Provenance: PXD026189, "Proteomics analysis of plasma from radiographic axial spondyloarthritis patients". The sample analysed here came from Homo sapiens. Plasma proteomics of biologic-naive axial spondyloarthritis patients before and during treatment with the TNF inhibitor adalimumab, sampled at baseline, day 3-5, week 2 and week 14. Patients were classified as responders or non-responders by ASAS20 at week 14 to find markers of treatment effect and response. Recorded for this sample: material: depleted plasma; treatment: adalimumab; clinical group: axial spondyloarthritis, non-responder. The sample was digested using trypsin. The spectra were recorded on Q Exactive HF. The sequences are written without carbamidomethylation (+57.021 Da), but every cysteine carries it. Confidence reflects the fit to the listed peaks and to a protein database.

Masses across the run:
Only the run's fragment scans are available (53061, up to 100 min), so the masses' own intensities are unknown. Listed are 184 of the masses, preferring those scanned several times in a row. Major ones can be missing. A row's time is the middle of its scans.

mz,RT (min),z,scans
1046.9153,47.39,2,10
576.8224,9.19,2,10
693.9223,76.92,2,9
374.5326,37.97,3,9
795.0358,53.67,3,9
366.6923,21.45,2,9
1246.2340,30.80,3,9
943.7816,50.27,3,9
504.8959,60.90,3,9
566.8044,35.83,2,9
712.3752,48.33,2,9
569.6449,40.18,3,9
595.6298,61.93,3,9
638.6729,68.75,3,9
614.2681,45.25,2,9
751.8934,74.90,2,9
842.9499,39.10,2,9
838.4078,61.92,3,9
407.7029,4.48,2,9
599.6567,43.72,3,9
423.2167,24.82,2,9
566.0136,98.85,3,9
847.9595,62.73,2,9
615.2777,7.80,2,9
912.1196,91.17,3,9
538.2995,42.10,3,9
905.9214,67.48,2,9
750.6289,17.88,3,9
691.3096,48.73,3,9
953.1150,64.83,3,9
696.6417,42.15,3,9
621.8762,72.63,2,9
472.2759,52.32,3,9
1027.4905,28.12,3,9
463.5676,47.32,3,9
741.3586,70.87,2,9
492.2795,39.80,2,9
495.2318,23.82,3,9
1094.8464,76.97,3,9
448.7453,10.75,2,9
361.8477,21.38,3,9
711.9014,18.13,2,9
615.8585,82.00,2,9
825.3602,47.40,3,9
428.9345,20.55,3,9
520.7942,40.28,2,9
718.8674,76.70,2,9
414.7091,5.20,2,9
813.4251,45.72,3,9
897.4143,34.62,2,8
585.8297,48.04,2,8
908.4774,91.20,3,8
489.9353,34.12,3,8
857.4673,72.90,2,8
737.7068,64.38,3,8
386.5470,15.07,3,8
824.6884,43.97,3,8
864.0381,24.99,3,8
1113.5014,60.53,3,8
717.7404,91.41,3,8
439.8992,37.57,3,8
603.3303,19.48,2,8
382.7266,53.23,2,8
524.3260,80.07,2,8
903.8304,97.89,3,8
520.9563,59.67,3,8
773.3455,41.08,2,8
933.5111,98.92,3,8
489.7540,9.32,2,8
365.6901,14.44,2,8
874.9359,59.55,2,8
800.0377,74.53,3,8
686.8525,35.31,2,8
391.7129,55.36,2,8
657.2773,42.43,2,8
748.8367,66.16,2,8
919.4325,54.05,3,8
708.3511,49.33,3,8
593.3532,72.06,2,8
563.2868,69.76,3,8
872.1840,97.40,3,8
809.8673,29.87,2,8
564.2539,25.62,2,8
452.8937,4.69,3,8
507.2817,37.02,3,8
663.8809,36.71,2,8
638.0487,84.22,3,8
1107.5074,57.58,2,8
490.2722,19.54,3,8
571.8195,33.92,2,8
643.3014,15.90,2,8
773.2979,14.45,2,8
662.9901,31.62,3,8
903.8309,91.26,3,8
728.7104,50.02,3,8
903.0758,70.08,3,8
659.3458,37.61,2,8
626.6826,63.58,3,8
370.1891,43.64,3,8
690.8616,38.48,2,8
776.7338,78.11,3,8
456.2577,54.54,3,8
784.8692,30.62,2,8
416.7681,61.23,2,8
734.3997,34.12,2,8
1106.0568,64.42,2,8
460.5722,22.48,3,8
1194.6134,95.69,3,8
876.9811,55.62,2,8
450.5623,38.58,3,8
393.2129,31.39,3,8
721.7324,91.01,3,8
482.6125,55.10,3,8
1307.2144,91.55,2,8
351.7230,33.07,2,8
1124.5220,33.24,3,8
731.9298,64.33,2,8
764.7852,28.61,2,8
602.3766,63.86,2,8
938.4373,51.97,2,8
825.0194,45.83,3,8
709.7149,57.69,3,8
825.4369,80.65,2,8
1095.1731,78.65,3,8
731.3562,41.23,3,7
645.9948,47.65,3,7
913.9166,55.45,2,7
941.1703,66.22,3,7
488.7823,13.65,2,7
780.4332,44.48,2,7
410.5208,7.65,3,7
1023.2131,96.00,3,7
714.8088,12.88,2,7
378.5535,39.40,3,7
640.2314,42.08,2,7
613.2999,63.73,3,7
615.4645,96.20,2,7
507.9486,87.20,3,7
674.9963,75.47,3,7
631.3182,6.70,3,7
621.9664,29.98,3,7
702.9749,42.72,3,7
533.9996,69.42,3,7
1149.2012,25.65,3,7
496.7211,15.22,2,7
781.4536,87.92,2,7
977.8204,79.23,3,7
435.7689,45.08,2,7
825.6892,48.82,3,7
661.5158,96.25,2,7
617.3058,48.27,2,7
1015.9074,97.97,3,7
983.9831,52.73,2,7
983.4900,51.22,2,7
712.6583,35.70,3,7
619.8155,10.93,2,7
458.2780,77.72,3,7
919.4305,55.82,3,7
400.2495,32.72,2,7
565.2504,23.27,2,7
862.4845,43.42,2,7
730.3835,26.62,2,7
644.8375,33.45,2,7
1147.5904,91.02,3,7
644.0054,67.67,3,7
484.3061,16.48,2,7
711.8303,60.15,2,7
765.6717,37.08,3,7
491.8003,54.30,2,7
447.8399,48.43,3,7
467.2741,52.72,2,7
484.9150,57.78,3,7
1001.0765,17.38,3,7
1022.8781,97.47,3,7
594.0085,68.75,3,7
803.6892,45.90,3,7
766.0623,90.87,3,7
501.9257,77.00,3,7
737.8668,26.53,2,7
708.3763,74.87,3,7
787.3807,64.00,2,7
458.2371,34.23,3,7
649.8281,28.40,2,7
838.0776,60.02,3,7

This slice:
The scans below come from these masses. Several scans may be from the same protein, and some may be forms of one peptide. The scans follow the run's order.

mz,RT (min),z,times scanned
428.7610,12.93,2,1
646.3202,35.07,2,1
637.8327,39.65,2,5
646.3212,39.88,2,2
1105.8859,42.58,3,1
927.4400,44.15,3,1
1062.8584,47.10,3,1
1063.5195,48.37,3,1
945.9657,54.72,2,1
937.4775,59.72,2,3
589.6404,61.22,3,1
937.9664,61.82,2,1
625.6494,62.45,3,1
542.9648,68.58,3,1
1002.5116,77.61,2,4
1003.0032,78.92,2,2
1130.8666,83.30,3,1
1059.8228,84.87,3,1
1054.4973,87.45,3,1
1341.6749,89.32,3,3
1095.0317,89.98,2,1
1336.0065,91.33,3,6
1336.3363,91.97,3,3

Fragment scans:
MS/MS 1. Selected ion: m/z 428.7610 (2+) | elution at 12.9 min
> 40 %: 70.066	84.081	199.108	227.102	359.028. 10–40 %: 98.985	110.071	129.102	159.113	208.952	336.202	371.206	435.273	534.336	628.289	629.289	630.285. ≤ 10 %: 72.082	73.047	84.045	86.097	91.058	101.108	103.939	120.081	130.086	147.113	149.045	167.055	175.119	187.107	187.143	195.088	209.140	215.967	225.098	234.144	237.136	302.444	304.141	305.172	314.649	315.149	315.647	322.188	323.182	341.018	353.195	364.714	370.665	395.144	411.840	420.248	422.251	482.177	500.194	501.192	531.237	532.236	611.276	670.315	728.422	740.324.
Ranking:
- KGHVLFR (90%)
Source protein: Inter-alpha-trypsin inhibitor heavy chain H1 (ITIH1, P19827)
Annotated peaks:
Imm-V	72.08
Imm-K-NH3	84.08
Imm-L/I	86.10
a1	101.11
Imm-H	110.07
Imm-F	120.08
y1	175.12
b3-H2O	305.17
y2	322.19
b3	323.18
y5(2+)	336.20
y6(2+)	364.71
parent-NH3(2+)	420.25
b4	422.25
y3	435.27
y4	534.34
y6	728.42

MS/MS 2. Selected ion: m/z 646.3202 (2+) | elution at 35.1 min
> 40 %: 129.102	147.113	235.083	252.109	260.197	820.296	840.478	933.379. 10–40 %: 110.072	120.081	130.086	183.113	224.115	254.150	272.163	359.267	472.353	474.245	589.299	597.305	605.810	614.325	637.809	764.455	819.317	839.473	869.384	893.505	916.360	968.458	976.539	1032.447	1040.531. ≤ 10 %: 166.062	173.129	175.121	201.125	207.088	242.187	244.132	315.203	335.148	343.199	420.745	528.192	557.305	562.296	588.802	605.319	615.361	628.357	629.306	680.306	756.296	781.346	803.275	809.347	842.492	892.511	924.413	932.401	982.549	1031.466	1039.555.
Ranking:
- NHM[Oxidation]Q[Deamidated]YEIVIK (99%)
Source protein: Inter-alpha-trypsin inhibitor heavy chain H1 (ITIH1, P19827)
Annotated peaks:
Imm-H	110.07
y1-H2O	129.10
y1-NH3	130.09
y1	147.11
a2	224.12
b2-NH3	235.08
y2-H2O	242.19
b2	252.11
y2	260.20
b3-CH4SO	335.15
y3	359.27
y4	472.35
b4	528.19
y9-CH4SO(2+)	557.31
y9(2+)	589.30
parent-CH4SO(2+)	614.33
parent-NH3(2+)	637.81
b6-CH4SO	756.30
y6	764.46
b6-NH3	803.28
b6	820.30
b7-CH4SO	869.38
y7	893.51
b7-NH3	916.36
b7	933.38
y8-CH4SO	976.54
b8	1032.45
y8	1040.53

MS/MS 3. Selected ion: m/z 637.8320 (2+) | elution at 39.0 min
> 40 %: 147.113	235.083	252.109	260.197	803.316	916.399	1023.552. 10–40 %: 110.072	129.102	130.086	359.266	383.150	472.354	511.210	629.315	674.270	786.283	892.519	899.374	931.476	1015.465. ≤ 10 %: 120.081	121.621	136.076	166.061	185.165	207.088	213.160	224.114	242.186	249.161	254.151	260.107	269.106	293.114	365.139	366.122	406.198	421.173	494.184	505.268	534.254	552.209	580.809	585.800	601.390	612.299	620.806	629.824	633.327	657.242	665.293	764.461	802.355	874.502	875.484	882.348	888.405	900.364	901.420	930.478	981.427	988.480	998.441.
Against scan 2, the neutral mass is about 16.98 Da lighter. The peaks in common include that scan's b2, y1, y2, y3, y4 and y6. Moved by the same mass: scan 2's b4 to 511.21, b6 to 803.32, b7 to 916.40, b8 to 1015.47, y8 to 1023.55.
Ranking:
- NHMQYEIVIK (99%)
Source protein: Inter-alpha-trypsin inhibitor heavy chain H1 (ITIH1, P19827)
Annotated peaks:
Imm-H	110.07
y1-H2O	129.10
y1-NH3	130.09
Imm-Y	136.08
y1	147.11
int IV-CO	185.17
int IV	213.16
a2	224.11
b2-NH3	235.08
y2-H2O	242.19
b2	252.11
int MQ	260.11
y2	260.20
int HM	269.11
int YE	293.11
y3	359.27
b3-H2O	365.14
b3-NH3	366.12
b3	383.15
int YEI	406.20
int QYE	421.17
y4	472.35
b4-NH3	494.18
int YEIV	505.27
b4	511.21
int QYEI	534.25
int MQYE	552.21
y9(2+)	580.81
y5	601.39
parent-NH3(2+)	629.32
b5-NH3	657.24
b5	674.27
y6	764.46
b6-NH3	786.28
b6	803.32
y7-H2O	874.50
y7-NH3	875.48
a7	888.41
y7	892.52
b7-NH3	899.37
b7	916.40
b8-NH3	998.44
b8	1015.47
y8	1023.55

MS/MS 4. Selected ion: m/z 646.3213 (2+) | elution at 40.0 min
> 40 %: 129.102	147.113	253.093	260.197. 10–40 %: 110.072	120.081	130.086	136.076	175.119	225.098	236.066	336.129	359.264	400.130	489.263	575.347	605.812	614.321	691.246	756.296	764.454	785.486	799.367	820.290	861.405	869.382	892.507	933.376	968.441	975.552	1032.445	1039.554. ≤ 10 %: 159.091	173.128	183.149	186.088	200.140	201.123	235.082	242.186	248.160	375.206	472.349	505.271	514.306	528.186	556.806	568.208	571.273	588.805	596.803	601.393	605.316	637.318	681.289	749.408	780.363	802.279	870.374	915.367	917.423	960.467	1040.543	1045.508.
Same precursor as scan 2, but 5 min later. A modification may sit on another residue here, which would move the fragments between the two sites. Recurring here: scan 2's b6, b7, b8, y1, y2, y3, y4 and y6.
Ranking:
- N[Deamidated]HM[Oxidation]QYEIVIK (99%)
Source protein: Inter-alpha-trypsin inhibitor heavy chain H1 (ITIH1, P19827)
Annotated peaks:
Imm-H	110.07
y1-H2O	129.10
y1-NH3	130.09
Imm-Y	136.08
y1	147.11
a2	225.10
b2-H2O	235.08
b2-NH3	236.07
y2-H2O	242.19
b2	253.09
y2	260.20
b3-CH4SO	336.13
y3	359.26
b3	400.13
y4	472.35
b4	528.19
y9-CH4SO(2+)	556.81
int M[Oxidation]QYE	568.21
y9(2+)	588.81
y5	601.39
parent-CH4SO(2+)	614.32
parent-H2O(2+)	637.32
b5	691.25
b6-CH4SO	756.30
y6	764.45
b6-H2O	802.28
b6	820.29
b7-CH4SO	869.38
y7	892.51
b7-H2O	915.37
b7	933.38
b8-CH4SO	968.44
y8-CH4SO	975.55
b8	1032.45
y8	1039.55

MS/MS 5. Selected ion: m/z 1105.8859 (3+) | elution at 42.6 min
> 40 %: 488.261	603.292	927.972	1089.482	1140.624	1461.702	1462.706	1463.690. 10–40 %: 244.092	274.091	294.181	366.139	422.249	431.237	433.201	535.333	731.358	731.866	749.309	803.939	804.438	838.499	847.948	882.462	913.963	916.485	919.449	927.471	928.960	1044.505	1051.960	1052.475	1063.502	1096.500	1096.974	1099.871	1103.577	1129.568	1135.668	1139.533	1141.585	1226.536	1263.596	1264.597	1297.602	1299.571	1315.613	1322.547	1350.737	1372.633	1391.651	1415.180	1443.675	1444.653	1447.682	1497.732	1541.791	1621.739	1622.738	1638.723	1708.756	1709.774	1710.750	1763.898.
Ranking:
- KGHVLFRPTVSQQQ[Deamidated]SCPTCSTSLLNGHFK (25%)
- KGHVLFRPTVSQQ[Deamidated]QSCPTCSTSLLNGHFK (25%)
- KGHVLFRPTVSQ[Deamidated]QQSCPTCSTSLLNGHFK (15%)
- KGHVLFRPTVSQQQSCPTCSTSLLN[Deamidated]GHFK (10%)
Source protein: Inter-alpha-trypsin inhibitor heavy chain H1 (ITIH1, P19827), if the peptide is right
Annotated peaks for the leading candidate:
y2	294.18
b4	422.25
y3	431.24
y4	488.26
b5	535.33
y13(2+)	731.36
y13(2+)+i	731.87
b14(2+)	804.44
b7	838.50
b15(2+)	847.95
b16-NH3(2+)	919.45
b16(2+)	927.97
parent-H2O(3+)	1099.87
y10	1103.58
b10	1135.67
y11	1263.60
y11+i	1264.60
b12	1350.74
y25(2+)	1447.68
y13	1461.70
y13+i	1462.71
y14	1621.74
y14+i	1622.74
y15	1708.76
y15+i	1709.77

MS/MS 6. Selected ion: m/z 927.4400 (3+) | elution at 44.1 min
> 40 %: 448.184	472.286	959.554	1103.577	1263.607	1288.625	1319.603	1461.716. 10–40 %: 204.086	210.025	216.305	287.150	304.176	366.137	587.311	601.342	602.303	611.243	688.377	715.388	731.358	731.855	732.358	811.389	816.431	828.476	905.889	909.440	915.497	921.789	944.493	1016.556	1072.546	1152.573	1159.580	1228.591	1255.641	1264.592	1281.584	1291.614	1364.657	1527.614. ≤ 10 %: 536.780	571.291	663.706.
Ranking:
- FRPTVSQQQSCPTCSTSLLNGHFK (90%)
Source protein: Inter-alpha-trypsin inhibitor heavy chain H1 (ITIH1, P19827)
Annotated peaks:
b2-NH3	287.15
b2	304.18
b9(2+)	536.78
b10-H2O(2+)	571.29
b5	601.34
y5	602.30
b6	688.38
y6	715.39
y13(2+)	731.36
y13(2+)+i	731.86
y13(2+)+2i	732.36
y14(2+)	811.39
b7	816.43
y7	828.48
y8	915.50
b8	944.49
y9	1016.56
b9	1072.55
y10	1103.58
b10	1159.58
y11	1263.61
a11	1291.61
b11	1319.60
y12	1364.66
y13	1461.72

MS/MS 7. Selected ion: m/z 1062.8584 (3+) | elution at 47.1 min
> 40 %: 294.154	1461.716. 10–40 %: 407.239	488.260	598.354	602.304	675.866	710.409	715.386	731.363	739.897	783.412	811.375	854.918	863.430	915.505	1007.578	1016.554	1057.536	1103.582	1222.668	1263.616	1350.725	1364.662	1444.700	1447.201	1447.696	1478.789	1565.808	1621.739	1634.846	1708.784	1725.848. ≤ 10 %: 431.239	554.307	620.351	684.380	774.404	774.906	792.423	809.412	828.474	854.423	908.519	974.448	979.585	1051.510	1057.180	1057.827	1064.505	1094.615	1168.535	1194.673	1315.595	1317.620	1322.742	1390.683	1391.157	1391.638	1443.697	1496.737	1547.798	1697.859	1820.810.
Compared with scan 6, this peptide measures about 406.26 Da heavier. Recurring here: that scan's y8, y9, y10, y11, y12, y13, y13(2+) and y14(2+). Shifted by that mass: scan 6's b5 to 1007.58 (b9 here), b6 to 1094.62 (b10 here), b7 to 1222.67 (b11 here), b8 to 1350.73 (b12 here), b9 to 1478.79 (b13 here).
Ranking:
- GHVLFRPTVSQQQSCPTCSTSLLNGHFK (99%)
Source protein: Inter-alpha-trypsin inhibitor heavy chain H1 (ITIH1, P19827)
Annotated peaks:
b3	294.15
b4	407.24
y3	431.24
y4	488.26
b5	554.31
y5	602.30
b12(2+)	675.87
b6	710.41
y6	715.39
y13(2+)	731.36
b13(2+)	739.90
b14-H2O(2+)	774.40
b14-NH3(2+)	774.91
b14(2+)	783.41
y14(2+)	811.38
y7	828.47
b15-H2O(2+)	854.42
b15-NH3(2+)	854.92
b15(2+)	863.43
b8	908.52
y8	915.51
y17-NH3(2+)	974.45
a9	979.59
b9	1007.58
y9	1016.55
parent-NH3(3+)	1057.18
b10	1094.62
y10	1103.58
a11	1194.67
b11	1222.67
y11	1263.62
b12	1350.73
y12	1364.66
y13-H2O	1443.70
y13-NH3	1444.70
b26(2+)	1447.20
b26(2+)+i	1447.70
y13	1461.72
b13	1478.79
y26(2+)	1496.74
b14-H2O	1547.80
b14	1565.81
y14	1621.74
a15	1697.86
y15	1708.78
b15	1725.85

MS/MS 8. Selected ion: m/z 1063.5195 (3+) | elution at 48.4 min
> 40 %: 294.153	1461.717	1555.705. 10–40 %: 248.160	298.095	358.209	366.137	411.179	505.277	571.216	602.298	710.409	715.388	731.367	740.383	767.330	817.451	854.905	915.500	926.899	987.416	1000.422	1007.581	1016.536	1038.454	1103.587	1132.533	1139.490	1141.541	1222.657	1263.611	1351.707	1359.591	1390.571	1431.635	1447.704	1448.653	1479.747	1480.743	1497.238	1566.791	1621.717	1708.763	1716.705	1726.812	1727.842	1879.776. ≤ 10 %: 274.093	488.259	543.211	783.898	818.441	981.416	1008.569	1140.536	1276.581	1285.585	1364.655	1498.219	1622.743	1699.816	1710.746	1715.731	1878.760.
Ranking:
- GHVLFRPTVSQQ[Deamidated]QSCPTCSTSLLNGHFK with an M+1 precursor (80%)
- GHVLFRPTVSQQQ[Deamidated]SCPTCSTSLLNGHFK with an M+1 precursor (10%)
Source protein: Inter-alpha-trypsin inhibitor heavy chain H1 (ITIH1, P19827)
Annotated peaks for the leading candidate:
b3	294.15
y4	488.26
y5	602.30
b6	710.41
y6	715.39
y13(2+)	731.37
b13(2+)	740.38
b14(2+)	783.90
y15(2+)	854.91
y8	915.50
b9	1007.58
y9	1016.54
y18-H2O(2+)	1038.45
y10	1103.59
y20(2+)	1140.54
b11	1222.66
y11	1263.61
b12	1351.71
y12	1364.66
b26(2+)	1447.70
y13	1461.72
b13	1479.75
b13+i	1480.74
y26(2+)	1497.24
b14	1566.79
y14	1621.72
y15	1708.76
b15	1726.81

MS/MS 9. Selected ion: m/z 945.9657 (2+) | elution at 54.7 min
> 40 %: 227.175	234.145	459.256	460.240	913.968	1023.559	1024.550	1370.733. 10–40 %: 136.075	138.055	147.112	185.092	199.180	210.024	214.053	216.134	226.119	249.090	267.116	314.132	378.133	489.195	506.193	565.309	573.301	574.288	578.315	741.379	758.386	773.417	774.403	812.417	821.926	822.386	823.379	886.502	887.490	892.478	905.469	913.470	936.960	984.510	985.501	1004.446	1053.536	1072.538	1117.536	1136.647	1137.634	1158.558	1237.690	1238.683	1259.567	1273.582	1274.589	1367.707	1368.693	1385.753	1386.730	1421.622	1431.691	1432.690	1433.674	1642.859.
Ranking:
- TM[Oxidation]EQFTIHLTVNPQ[Deamidated]SK (65%)
- TM[Oxidation]EQFTIHLTVN[Deamidated]PQSK (35%)
Source protein: Inter-alpha-trypsin inhibitor heavy chain H1 (ITIH1, P19827)
Annotated peaks for the leading candidate:
y1	147.11
b2-CH4SO	185.09
y2-H2O	216.13
y2	234.15
b2	249.09
b3-CH4SO	314.13
b3	378.13
y4	460.24
b4	506.19
y5	574.29
y7	774.40
y14(2+)	821.93
y8	887.49
parent-CH4SO(2+)	913.97
parent-H2O(2+)	936.96
b8	1004.45
y9	1024.55
b9-CH4SO	1053.54
b9	1117.54
y10	1137.63
y11	1238.68
y12-H2O	1367.71
y12-NH3	1368.69
y12	1385.75
b12	1431.69
b12+i	1432.69
y14	1642.86

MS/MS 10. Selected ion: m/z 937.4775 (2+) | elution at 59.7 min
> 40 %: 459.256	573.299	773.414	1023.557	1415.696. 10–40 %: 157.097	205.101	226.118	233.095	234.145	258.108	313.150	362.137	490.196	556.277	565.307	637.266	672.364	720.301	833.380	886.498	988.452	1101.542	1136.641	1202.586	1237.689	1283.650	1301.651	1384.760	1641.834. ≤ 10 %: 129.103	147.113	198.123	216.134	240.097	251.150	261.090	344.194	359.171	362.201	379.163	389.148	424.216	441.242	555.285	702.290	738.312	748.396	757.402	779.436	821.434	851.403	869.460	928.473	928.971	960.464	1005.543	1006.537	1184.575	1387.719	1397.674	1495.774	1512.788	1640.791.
Ranking:
- TMEQFTIHLTVNPQSK (99%)
Source protein: Inter-alpha-trypsin inhibitor heavy chain H1 (ITIH1, P19827)
Annotated peaks:
y1-H2O	129.10
y1	147.11
int PQ-CO	198.12
a2	205.10
y2-H2O	216.13
int PQ	226.12
b2	233.10
y2	234.15
int EQ-H2O	240.10
int IH	251.15
int EQ	258.11
int ME	261.09
int PQS	313.15
y3-H2O	344.19
b3	362.14
y3	362.20
int MEQ	389.15
y4-H2O	441.24
y4	459.26
b4	490.20
y5-H2O	555.29
y5-NH3	556.28
y5	573.30
b5	637.27
y6	672.36
b6-H2O	720.30
b6	738.31
y13-NH3(2+)	748.40
y7	773.41
y14(2+)	821.43
b7-H2O	833.38
b7	851.40
y8	886.50
parent-H2O(2+)	928.47
parent-NH3(2+)	928.97
a8	960.46
b8	988.45
y9-H2O	1005.54
y9-NH3	1006.54
y9	1023.56
b9	1101.54
y10	1136.64
b10-H2O	1184.58
b10	1202.59
y11	1237.69
b11-H2O	1283.65
b11	1301.65
y12	1384.76
b12-H2O	1397.67
b12	1415.70

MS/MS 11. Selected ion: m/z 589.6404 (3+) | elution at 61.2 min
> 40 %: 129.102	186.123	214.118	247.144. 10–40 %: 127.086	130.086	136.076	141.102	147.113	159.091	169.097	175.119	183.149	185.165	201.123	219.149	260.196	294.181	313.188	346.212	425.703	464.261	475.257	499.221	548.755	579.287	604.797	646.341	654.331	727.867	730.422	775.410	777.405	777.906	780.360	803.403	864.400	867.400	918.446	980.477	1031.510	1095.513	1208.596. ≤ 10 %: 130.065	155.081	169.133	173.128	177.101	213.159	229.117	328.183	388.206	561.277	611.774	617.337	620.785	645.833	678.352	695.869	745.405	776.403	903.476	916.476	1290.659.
Ranking:
- NVVFVIDISGSM[Oxidation]RGQ[Deamidated]K (95%)
Source protein: Inter-alpha-trypsin inhibitor heavy chain H1 (ITIH1, P19827)
Annotated peaks:
y1-H2O	129.10
y1-NH3	130.09
y1	147.11
a2	186.12
b2	214.12
b3	313.19
int VVF	346.21
int FVID	475.26
y11(2+)	604.80
y12-NH3(2+)	645.83
y12-NH3(2+)+i	646.34
y12(2+)	654.33
y13-CH4SO(2+)	695.87
y13(2+)	727.87
y14-CH4SO(2+)	745.41
y14(2+)	777.41
y14(2+)+i	777.91
y7	780.36
y8-CH4SO	803.40
y8	867.40
y9	980.48
y10-CH4SO	1031.51
y10	1095.51
y11	1208.60
y12-NH3	1290.66

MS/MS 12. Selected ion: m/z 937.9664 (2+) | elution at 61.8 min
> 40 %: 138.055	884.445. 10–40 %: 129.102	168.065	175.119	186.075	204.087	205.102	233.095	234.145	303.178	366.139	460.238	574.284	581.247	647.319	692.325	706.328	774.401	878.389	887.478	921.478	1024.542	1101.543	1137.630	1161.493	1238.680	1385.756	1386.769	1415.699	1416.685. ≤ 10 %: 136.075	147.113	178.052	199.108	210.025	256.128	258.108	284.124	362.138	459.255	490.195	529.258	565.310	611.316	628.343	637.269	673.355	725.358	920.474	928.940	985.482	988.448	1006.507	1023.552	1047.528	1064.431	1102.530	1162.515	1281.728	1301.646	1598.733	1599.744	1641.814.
Against scan 10, the neutral mass is about 0.98 Da heavier. Recurring here: that scan's b4, b5, b8, b9, b11, b12, y1 and y2. Shifted by that mass: scan 10's y4 to 460.24, y5 to 574.28, y6 to 673.36, y7 to 774.40, y8 to 887.48.
Ranking:
- TMEQFTIHLTVNPQ[Deamidated]SK (95%)
Source protein: Inter-alpha-trypsin inhibitor heavy chain H1 (ITIH1, P19827)
Annotated peaks:
y1-H2O	129.10
y1	147.11
a2	205.10
b2	233.10
y2	234.15
b3	362.14
y4	460.24
b4	490.20
y5	574.28
y11-NH3(2+)	611.32
b5	637.27
y6	673.36
y7	774.40
y8	887.48
b8	988.45
y9	1024.54
b9	1101.54
y10	1137.63
y11	1238.68
b11	1301.65
y12	1385.76
y12+i	1386.77
b12	1415.70
b14	1641.81

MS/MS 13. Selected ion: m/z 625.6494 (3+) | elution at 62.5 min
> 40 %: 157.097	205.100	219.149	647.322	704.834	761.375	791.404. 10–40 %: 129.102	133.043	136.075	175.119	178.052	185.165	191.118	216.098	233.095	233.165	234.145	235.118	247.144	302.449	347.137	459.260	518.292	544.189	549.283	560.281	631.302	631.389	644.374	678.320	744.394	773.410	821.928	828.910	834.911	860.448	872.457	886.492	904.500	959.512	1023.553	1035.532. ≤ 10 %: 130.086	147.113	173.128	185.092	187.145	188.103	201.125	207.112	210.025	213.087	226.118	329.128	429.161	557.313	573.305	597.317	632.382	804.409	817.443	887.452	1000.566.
Same neutral mass as scan 12, in a different charge state. A modification may sit on another residue here, which would move the fragments between the two sites. Shared peaks include that scan's b2, y1 and y2.
Ranking:
- TMEQ[Deamidated]FTIHLTVNPQSK (85%)
Source protein: Inter-alpha-trypsin inhibitor heavy chain H1 (ITIH1, P19827)
Annotated peaks:
y1-H2O	129.10
y1-NH3	130.09
y1	147.11
a2	205.10
b2	233.10
y2	234.15
y4	459.26
y5	573.31
y7	773.41
y14(2+)	821.93
y8	886.49
y15(2+)	887.45
y9	1023.55

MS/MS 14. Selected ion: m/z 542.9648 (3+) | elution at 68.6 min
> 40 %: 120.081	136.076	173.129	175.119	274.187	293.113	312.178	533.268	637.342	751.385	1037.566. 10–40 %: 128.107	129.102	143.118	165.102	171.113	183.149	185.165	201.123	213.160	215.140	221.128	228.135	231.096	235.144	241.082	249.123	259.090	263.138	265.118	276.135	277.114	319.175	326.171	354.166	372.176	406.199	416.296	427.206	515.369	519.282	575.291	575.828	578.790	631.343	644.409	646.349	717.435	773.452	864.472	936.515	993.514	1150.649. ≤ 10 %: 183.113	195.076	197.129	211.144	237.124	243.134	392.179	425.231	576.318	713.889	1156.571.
Ranking:
- VTFQ[Deamidated]LTYEEVLKR (80%)
- VTFQLTYEEVLKR with an M+1 precursor (15%)
Source protein: Inter-alpha-trypsin inhibitor heavy chain H1 (ITIH1, P19827)
Annotated peaks for the leading candidate:
Imm-F	120.08
Imm-Y	136.08
a2	173.13
y1	175.12
b2-H2O	183.11
b2	201.12
y3	416.30
y4	515.37
y8(2+)	519.28
y9(2+)	575.83
y10-H2O(2+)	631.34
y5	644.41
y11(2+)	713.89
y6	773.45
y7	936.52
y8	1037.57
y9	1150.65

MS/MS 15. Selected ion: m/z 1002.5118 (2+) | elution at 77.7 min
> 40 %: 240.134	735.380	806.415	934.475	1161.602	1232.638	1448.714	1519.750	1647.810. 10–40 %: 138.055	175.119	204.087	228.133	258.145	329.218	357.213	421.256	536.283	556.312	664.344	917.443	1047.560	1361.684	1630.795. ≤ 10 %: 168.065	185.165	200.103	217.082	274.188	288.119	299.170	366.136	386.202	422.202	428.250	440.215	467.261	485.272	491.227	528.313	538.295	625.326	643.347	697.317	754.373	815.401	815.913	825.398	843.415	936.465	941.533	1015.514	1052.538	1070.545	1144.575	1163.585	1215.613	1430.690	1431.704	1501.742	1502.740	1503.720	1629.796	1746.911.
Ranking:
- GSLVQASEANLQAAQDFVR (99%)
Source protein: Inter-alpha-trypsin inhibitor heavy chain H1 (ITIH1, P19827)
Annotated peaks:
y1	175.12
int QA	200.10
int SE	217.08
int VQ	228.13
b3-H2O	240.13
b3	258.15
y2	274.19
int ASE	288.12
int VQA	299.17
a4	329.22
b4	357.21
int VQAS	386.20
y3	421.26
int SLVQ	428.25
b5-H2O	467.26
b5	485.27
a6	528.31
y4	536.28
b6-H2O	538.30
b6	556.31
b7-H2O	625.33
b7	643.35
y5	664.34
y6	735.38
b8-H2O	754.37
y7	806.42
y15-H2O(2+)	815.40
b9	843.42
y8-NH3	917.44
y8	934.48
y9	1047.56
b11-H2O	1052.54
b11	1070.55
y10-NH3	1144.58
y10	1161.60
y11-NH3	1215.61
y11	1232.64
y12	1361.68
y13	1448.71
y14-H2O	1501.74
y14-H2O+i	1502.74
y14	1519.75
y15-H2O	1629.80
y15-NH3	1630.80
y15	1647.81

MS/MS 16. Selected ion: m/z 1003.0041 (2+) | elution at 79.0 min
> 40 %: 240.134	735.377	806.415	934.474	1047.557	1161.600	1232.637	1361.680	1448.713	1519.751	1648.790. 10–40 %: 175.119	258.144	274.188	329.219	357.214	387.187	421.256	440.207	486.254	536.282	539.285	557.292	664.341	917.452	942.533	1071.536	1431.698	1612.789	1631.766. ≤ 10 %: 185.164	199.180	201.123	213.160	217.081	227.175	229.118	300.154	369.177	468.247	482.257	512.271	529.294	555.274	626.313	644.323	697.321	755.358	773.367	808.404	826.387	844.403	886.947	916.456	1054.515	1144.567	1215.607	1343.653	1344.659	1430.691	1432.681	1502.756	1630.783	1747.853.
Relative to scan 15, the neutral mass is about 0.98 Da heavier. Recurring here: that scan's y7, y8, y9, y10, y11, y12, y13 and y14. Shifted by that mass: scan 15's b5 to 486.25, b6 to 557.29, b7 to 644.32, b9 to 844.40, b11 to 1071.54.
Ranking:
- GSLVQ[Deamidated]ASEANLQAAQDFVR (99%)
Source protein: Inter-alpha-trypsin inhibitor heavy chain H1 (ITIH1, P19827)
Annotated peaks:
y1	175.12
int LV-CO	185.16
int SL	201.12
int LV	213.16
int SE	217.08
int VQ[Deamidated]	229.12
b3-H2O	240.13
b3	258.14
y2	274.19
int VQ[Deamidated]A	300.15
a4	329.22
b4	357.21
int VQ[Deamidated]AS	387.19
y3	421.26
b5-H2O	468.25
b5	486.25
a6	529.29
y4	536.28
b6-H2O	539.29
b6	557.29
b7-H2O	626.31
b7	644.32
y5	664.34
y6	735.38
b8-H2O	755.36
b8	773.37
y7	806.42
b9-H2O	826.39
b9	844.40
y8-H2O	916.46
y8-NH3	917.45
y8	934.47
y9	1047.56
b11	1071.54
y10-NH3	1144.57
y10	1161.60
y11-NH3	1215.61
y11	1232.64
y12-NH3	1344.66
y12	1361.68
y13-H2O	1430.69
y13-NH3	1431.70
y13	1448.71
y14	1519.75
y15-H2O	1630.78
y15-NH3	1631.77
y15	1648.79
y16	1747.85

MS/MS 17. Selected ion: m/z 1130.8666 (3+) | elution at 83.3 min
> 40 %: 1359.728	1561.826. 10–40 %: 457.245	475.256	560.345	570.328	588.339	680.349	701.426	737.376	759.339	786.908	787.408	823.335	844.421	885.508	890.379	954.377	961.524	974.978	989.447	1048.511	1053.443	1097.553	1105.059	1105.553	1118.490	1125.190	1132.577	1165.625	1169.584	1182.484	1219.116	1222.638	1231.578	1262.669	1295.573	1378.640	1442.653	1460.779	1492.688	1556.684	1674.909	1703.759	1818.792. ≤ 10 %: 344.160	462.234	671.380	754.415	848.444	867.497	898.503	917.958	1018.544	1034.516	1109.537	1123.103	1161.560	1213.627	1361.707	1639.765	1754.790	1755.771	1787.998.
Ranking:
- GRFPLYNLGFGHNVDFNFLEVMSM[Oxidation]ENNGR (98%)
Source protein: Inter-alpha-trypsin inhibitor heavy chain H1 (ITIH1, P19827)
Annotated peaks:
b12(2+)	680.35
b13(2+)	737.38
y7-CH4SO	759.34
b14(2+)	786.91
b14(2+)+i	787.41
y7	823.34
b15(2+)	844.42
b7	848.44
y8-CH4SO	890.38
b16(2+)	917.96
y8	954.38
b8	961.52
b17(2+)	974.98
y9-CH4SO	989.45
b9	1018.54
b18(2+)	1048.51
y9	1053.44
b19(2+)	1105.06
b19(2+)+i	1105.55
parent-CH4SO(3+)	1109.54
y10-CH4SO	1118.49
parent-NH3(3+)	1125.19
b10	1165.63
b20(2+)	1169.58
y10	1182.48
b21(2+)	1219.12
b11	1222.64
y11-CH4SO	1231.58
y11	1295.57
y12-CH4SO	1378.64
y12	1442.65
y13-CH4SO	1492.69
y13	1556.68
y14-CH4SO	1639.77
y14	1703.76
y15-CH4SO	1754.79
y15	1818.79
Likely also present: LPYTIITTPPLKDFSLWEK, 2+, precursor 1131.63. Ions: y3 462.23, b4 475.26, b5 588.34, b6 701.43, y11 1359.73, y12 1460.78, y13 1561.83, y14 1674.91, y15 1788.00

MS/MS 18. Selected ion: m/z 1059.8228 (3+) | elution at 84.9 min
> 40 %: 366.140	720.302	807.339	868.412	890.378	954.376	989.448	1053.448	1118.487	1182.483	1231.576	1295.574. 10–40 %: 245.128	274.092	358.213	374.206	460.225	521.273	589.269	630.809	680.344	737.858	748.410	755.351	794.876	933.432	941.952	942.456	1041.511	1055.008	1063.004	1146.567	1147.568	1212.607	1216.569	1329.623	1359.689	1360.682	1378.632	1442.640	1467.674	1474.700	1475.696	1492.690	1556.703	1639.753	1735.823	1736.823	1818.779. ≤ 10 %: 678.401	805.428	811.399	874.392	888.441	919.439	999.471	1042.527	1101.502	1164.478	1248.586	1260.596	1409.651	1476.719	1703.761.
Compared with scan 17, this peptide measures about 213.13 Da lighter. Shared peaks include scan 17's y8, y9, y10, y11, y12, y13, y14 and y15. Moved by the same mass, divided by the ion's charge: scan 17's b8 to 748.41 (b6 here), b9 to 805.43 (b7 here), b13(2+) to 630.81 (b11(2+) here), b14(2+) to 680.34 (b12(2+) here), b15(2+) to 737.86 (b13(2+) here).
Ranking:
- FPLYNLGFGHNVDFNFLEVM[Oxidation]SMENNGR (99%)
Source protein: Inter-alpha-trypsin inhibitor heavy chain H1 (ITIH1, P19827)
Annotated peaks:
b2	245.13
b3	358.21
int PLY	374.21
y4	460.23
b4	521.27
y5	589.27
b11(2+)	630.81
b12(2+)	680.34
y6	720.30
b13(2+)	737.86
b6	748.41
b7	805.43
y7	807.34
b14(2+)	811.40
b15(2+)	868.41
y8-CH4SO	890.38
b16-NH3(2+)	933.43
b16(2+)	941.95
b16(2+)+i	942.46
y8	954.38
y9-CH4SO	989.45
y9	1053.45
b18(2+)	1063.00
y10-CH4SO	1118.49
b10	1146.57
b10+i	1147.57
y10-H2O	1164.48
y10	1182.48
y11-CH4SO	1231.58
b11	1260.60
y11	1295.57
b12	1359.69
b12+i	1360.68
y12-CH4SO	1378.63
y12	1442.64
b13	1474.70
b13+i	1475.70
y13-CH4SO	1492.69
y13	1556.70
y14-CH4SO	1639.75
y14	1703.76
b15	1735.82
y15	1818.78

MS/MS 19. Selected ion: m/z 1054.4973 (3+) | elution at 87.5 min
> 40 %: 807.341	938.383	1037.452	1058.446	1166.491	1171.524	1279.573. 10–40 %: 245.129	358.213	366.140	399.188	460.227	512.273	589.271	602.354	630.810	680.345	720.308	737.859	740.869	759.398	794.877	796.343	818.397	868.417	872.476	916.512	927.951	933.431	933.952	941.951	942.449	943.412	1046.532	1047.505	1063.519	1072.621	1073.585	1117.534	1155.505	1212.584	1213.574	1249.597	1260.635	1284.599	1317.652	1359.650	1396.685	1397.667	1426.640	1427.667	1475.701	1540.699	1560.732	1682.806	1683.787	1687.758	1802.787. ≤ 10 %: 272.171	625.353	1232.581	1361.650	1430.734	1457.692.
Relative to scan 18, the neutral mass is about 15.98 Da lighter. The peaks in common include scan 18's b12(2+), b13(2+), b15(2+), b16(2+), y4, y5, y6 and y7. Shifted by that mass: that scan's y8 to 938.38, y9 to 1037.45, y10 to 1166.49, y11 to 1279.57, y12 to 1426.64.
Ranking:
- FPLYNLGFGHNVDFNFLEVMSMENNGR (99%)
Source protein: Inter-alpha-trypsin inhibitor heavy chain H1 (ITIH1, P19827)
Annotated peaks:
b2	245.13
b3	358.21
y4	460.23
y5	589.27
b11(2+)	630.81
b12(2+)	680.35
y6	720.31
b13(2+)	737.86
y7	807.34
b15(2+)	868.42
b16-NH3(2+)	933.43
y8	938.38
b16(2+)	941.95
b16(2+)+i	942.45
y9	1037.45
y10	1166.49
b21-H2O(2+)	1212.58
y11	1279.57
y12	1426.64
b13-NH3	1457.69
y13	1540.70
y14	1687.76
y15	1802.79

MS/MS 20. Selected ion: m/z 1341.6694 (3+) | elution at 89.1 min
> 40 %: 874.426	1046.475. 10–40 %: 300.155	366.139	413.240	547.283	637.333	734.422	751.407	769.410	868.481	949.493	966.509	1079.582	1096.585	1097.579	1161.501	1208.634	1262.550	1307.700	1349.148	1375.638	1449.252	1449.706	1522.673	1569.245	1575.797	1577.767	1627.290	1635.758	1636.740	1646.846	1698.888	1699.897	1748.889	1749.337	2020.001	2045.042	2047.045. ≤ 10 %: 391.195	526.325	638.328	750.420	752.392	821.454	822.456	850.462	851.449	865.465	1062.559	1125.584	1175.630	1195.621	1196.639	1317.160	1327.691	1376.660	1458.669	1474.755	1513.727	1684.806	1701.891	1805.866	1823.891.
Ranking:
- GIEILN[Deamidated]QVQESLPELSNHASILIM[Oxidation]LTDGDPTEGVTDR with an M+1 precursor (70%)
- GIEILNQ[Deamidated]VQESLPELSNHASILIM[Oxidation]LTDGDPTEGVTDR with an M+1 precursor (15%)
Source protein: Inter-alpha-trypsin inhibitor heavy chain H1 (ITIH1, P19827)
Annotated peaks for the leading candidate:
b3	300.16
y3	391.20
b4	413.24
b5	526.33
y5	547.28
b7-H2O	751.41
b7-NH3	752.39
b7	769.41
b8-H2O	850.46
b8-NH3	851.45
b8	868.48
y8	874.43
y10	1046.48
a10	1097.58
b10	1125.58
y11	1161.50
y12	1262.55
b12-H2O	1307.70
y25-CH4SO(2+)	1317.16
y25(2+)	1349.15
y13	1375.64
y14-CH4SO	1458.67
y28(2+)	1513.73
y14	1522.67
y29-NH3(2+)	1569.25
y29(2+)	1577.77
y30(2+)	1627.29
y15	1635.76
b15-H2O	1646.85
y19	2020.00

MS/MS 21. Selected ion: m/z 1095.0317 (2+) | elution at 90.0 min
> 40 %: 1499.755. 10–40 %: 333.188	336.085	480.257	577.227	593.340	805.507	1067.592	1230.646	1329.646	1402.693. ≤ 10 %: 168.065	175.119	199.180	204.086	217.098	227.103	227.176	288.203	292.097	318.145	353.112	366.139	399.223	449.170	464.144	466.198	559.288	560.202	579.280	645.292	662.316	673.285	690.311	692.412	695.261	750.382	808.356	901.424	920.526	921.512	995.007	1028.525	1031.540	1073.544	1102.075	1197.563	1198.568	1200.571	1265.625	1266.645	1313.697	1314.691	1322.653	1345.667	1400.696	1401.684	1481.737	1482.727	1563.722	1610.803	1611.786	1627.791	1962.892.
Ranking:
- ILGDM[Dioxidation]QPGDYFDLVLFGTR (90%)
Source protein: Inter-alpha-trypsin inhibitor heavy chain H1 (ITIH1, P19827)
Annotated peaks:
y1	175.12
a2	199.18
b2	227.18
int M[Dioxidation]Q	292.10
y3	333.19
int GDM[Dioxidation]	336.09
b4	399.22
int LGDM[Dioxidation]	449.17
int GDM[Dioxidation]Q	464.14
y4	480.26
y5	593.34
a6	662.32
b6-NH3	673.29
b6	690.31
y6	692.41
y13(2+)	750.38
y7	805.51
y8	920.53
y9	1067.59
y10	1230.65
y11	1345.67
y12	1402.69
y13-H2O	1481.74
y13-NH3	1482.73
y13	1499.76
y14-NH3	1610.80
y14	1627.79
y17	1962.89

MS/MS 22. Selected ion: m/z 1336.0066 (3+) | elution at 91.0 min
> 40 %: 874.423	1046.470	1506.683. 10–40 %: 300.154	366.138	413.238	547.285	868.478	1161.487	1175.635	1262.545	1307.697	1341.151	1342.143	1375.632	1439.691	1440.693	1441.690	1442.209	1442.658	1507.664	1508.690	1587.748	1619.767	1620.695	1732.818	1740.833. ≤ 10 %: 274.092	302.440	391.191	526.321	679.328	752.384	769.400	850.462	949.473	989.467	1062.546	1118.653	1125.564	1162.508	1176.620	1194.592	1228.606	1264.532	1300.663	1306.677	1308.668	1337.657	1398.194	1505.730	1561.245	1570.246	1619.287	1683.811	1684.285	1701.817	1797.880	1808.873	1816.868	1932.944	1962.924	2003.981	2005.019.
Ranking:
- GIEILNQ[Deamidated]VQESLPELSNHASILIMLTDGDPTEGVTDR (90%)
- GIEILN[Deamidated]QVQESLPELSNHASILIMLTDGDPTEGVTDR (5%)
Source protein: Inter-alpha-trypsin inhibitor heavy chain H1 (ITIH1, P19827)
Annotated peaks for the leading candidate:
b3	300.15
y3	391.19
b4	413.24
b5	526.32
y5	547.29
b7-NH3	752.38
b7	769.40
b8-H2O	850.46
b8	868.48
y8	874.42
y10	1046.47
b10	1125.56
y11	1161.49
b11-H2O	1194.59
y12	1262.55
b12-H2O	1307.70
b12-NH3	1308.67
y25(2+)	1341.15
y13	1375.63
y28(2+)	1505.73
y14	1506.68
y29-NH3(2+)	1561.25
y30(2+)	1619.29
y15	1619.77
y31(2+)	1683.81
y16	1732.82
y32(2+)	1740.83
y18	1932.94
y19	2003.98

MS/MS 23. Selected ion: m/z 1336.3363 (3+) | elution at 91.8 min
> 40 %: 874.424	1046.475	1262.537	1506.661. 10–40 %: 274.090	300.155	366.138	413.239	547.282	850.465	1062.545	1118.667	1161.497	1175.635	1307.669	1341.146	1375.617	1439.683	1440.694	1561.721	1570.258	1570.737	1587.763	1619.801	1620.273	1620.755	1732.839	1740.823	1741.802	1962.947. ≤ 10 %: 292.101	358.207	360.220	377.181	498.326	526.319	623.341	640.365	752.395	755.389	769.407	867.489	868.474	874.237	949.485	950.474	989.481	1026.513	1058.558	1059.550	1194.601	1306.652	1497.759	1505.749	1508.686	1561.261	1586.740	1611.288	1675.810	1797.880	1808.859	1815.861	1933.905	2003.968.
Ranking:
- GIEILNQVQ[Deamidated]ESLPELSNHASILIMLTDGDPTEGVTDR with an M+1 precursor (50%)
- GIEILNQ[Deamidated]VQESLPELSNHASILIMLTDGDPTEGVTDR with an M+1 precursor (35%)
Source protein: Inter-alpha-trypsin inhibitor heavy chain H1 (ITIH1, P19827)
Annotated peaks for the leading candidate:
b3	300.16
b4	413.24
a5	498.33
b5	526.32
y5	547.28
b6-NH3	623.34
b6	640.37
b8-NH3	850.47
b8	867.49
y8	874.42
y10	1046.48
y11	1161.50
b11-H2O	1194.60
y12	1262.54
b12-H2O	1307.67
y25(2+)	1341.15
y13	1375.62
y28(2+)	1505.75
y14	1506.66
y29-H2O(2+)	1561.26
y29-NH3(2+)	1561.72
y29(2+)	1570.26
y30-NH3(2+)	1611.29
y30(2+)	1619.80
y16	1732.84
y32(2+)	1740.82
y19	2003.97

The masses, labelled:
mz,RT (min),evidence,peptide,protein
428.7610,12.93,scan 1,KGHVLFR,ITIH1
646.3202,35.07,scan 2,NHM[Oxidation]Q[Deamidated]YEIVIK,ITIH1
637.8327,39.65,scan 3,NHMQYEIVIK,ITIH1
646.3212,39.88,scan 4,N[Deamidated]HM[Oxidation]QYEIVIK,ITIH1
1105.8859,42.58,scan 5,KGHVLFRPTVSQQQ[Deamidated]SCPTCSTSLLNGHFK (only a guess),"ITIH1, if the peptide is right"
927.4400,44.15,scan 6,FRPTVSQQQSCPTCSTSLLNGHFK,ITIH1
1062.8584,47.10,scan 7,GHVLFRPTVSQQQSCPTCSTSLLNGHFK,ITIH1
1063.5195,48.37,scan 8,GHVLFRPTVSQQ[Deamidated]QSCPTCSTSLLNGHFK with an M+1 precursor (uncertain),ITIH1
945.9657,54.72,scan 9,TM[Oxidation]EQFTIHLTVNPQ[Deamidated]SK (site uncertain),ITIH1
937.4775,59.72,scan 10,TMEQFTIHLTVNPQSK,ITIH1
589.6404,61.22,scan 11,NVVFVIDISGSM[Oxidation]RGQ[Deamidated]K,ITIH1
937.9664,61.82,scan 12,TMEQFTIHLTVNPQ[Deamidated]SK,ITIH1
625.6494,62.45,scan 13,TMEQ[Deamidated]FTIHLTVNPQSK,ITIH1
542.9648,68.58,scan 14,VTFQ[Deamidated]LTYEEVLKR (uncertain),ITIH1
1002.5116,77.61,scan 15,GSLVQASEANLQAAQDFVR,ITIH1
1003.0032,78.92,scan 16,GSLVQ[Deamidated]ASEANLQAAQDFVR,ITIH1
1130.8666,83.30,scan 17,GRFPLYNLGFGHNVDFNFLEVMSM[Oxidation]ENNGR,ITIH1
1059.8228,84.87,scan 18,FPLYNLGFGHNVDFNFLEVM[Oxidation]SMENNGR,ITIH1
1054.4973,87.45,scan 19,FPLYNLGFGHNVDFNFLEVMSMENNGR,ITIH1
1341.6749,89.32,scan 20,GIEILN[Deamidated]QVQESLPELSNHASILIM[Oxidation]LTDGDPTEGVTDR with an M+1 precursor (uncertain),ITIH1
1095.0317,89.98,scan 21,ILGDM[Dioxidation]QPGDYFDLVLFGTR,ITIH1
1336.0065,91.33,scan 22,GIEILNQ[Deamidated]VQESLPELSNHASILIMLTDGDPTEGVTDR (site uncertain),ITIH1
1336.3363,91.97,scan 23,GIEILNQVQ[Deamidated]ESLPELSNHASILIMLTDGDPTEGVTDR with an M+1 precursor (uncertain),ITIH1

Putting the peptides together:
- Scans 1, 2, 3, 4, 6, 7, 8, 9, 10, 11, 12, 13, 14, 15, 16, 17, 18, 19, 20, 21, 22 and 23: 12 peptides of Inter-alpha-trypsin inhibitor heavy chain H1 (ITIH1, P19827). These scans cover residues 142-180, 229-257, 292-307, 318-336, 342-360, 377-413 and 426-454 of its 911 residues. Scan 5 may belong here too.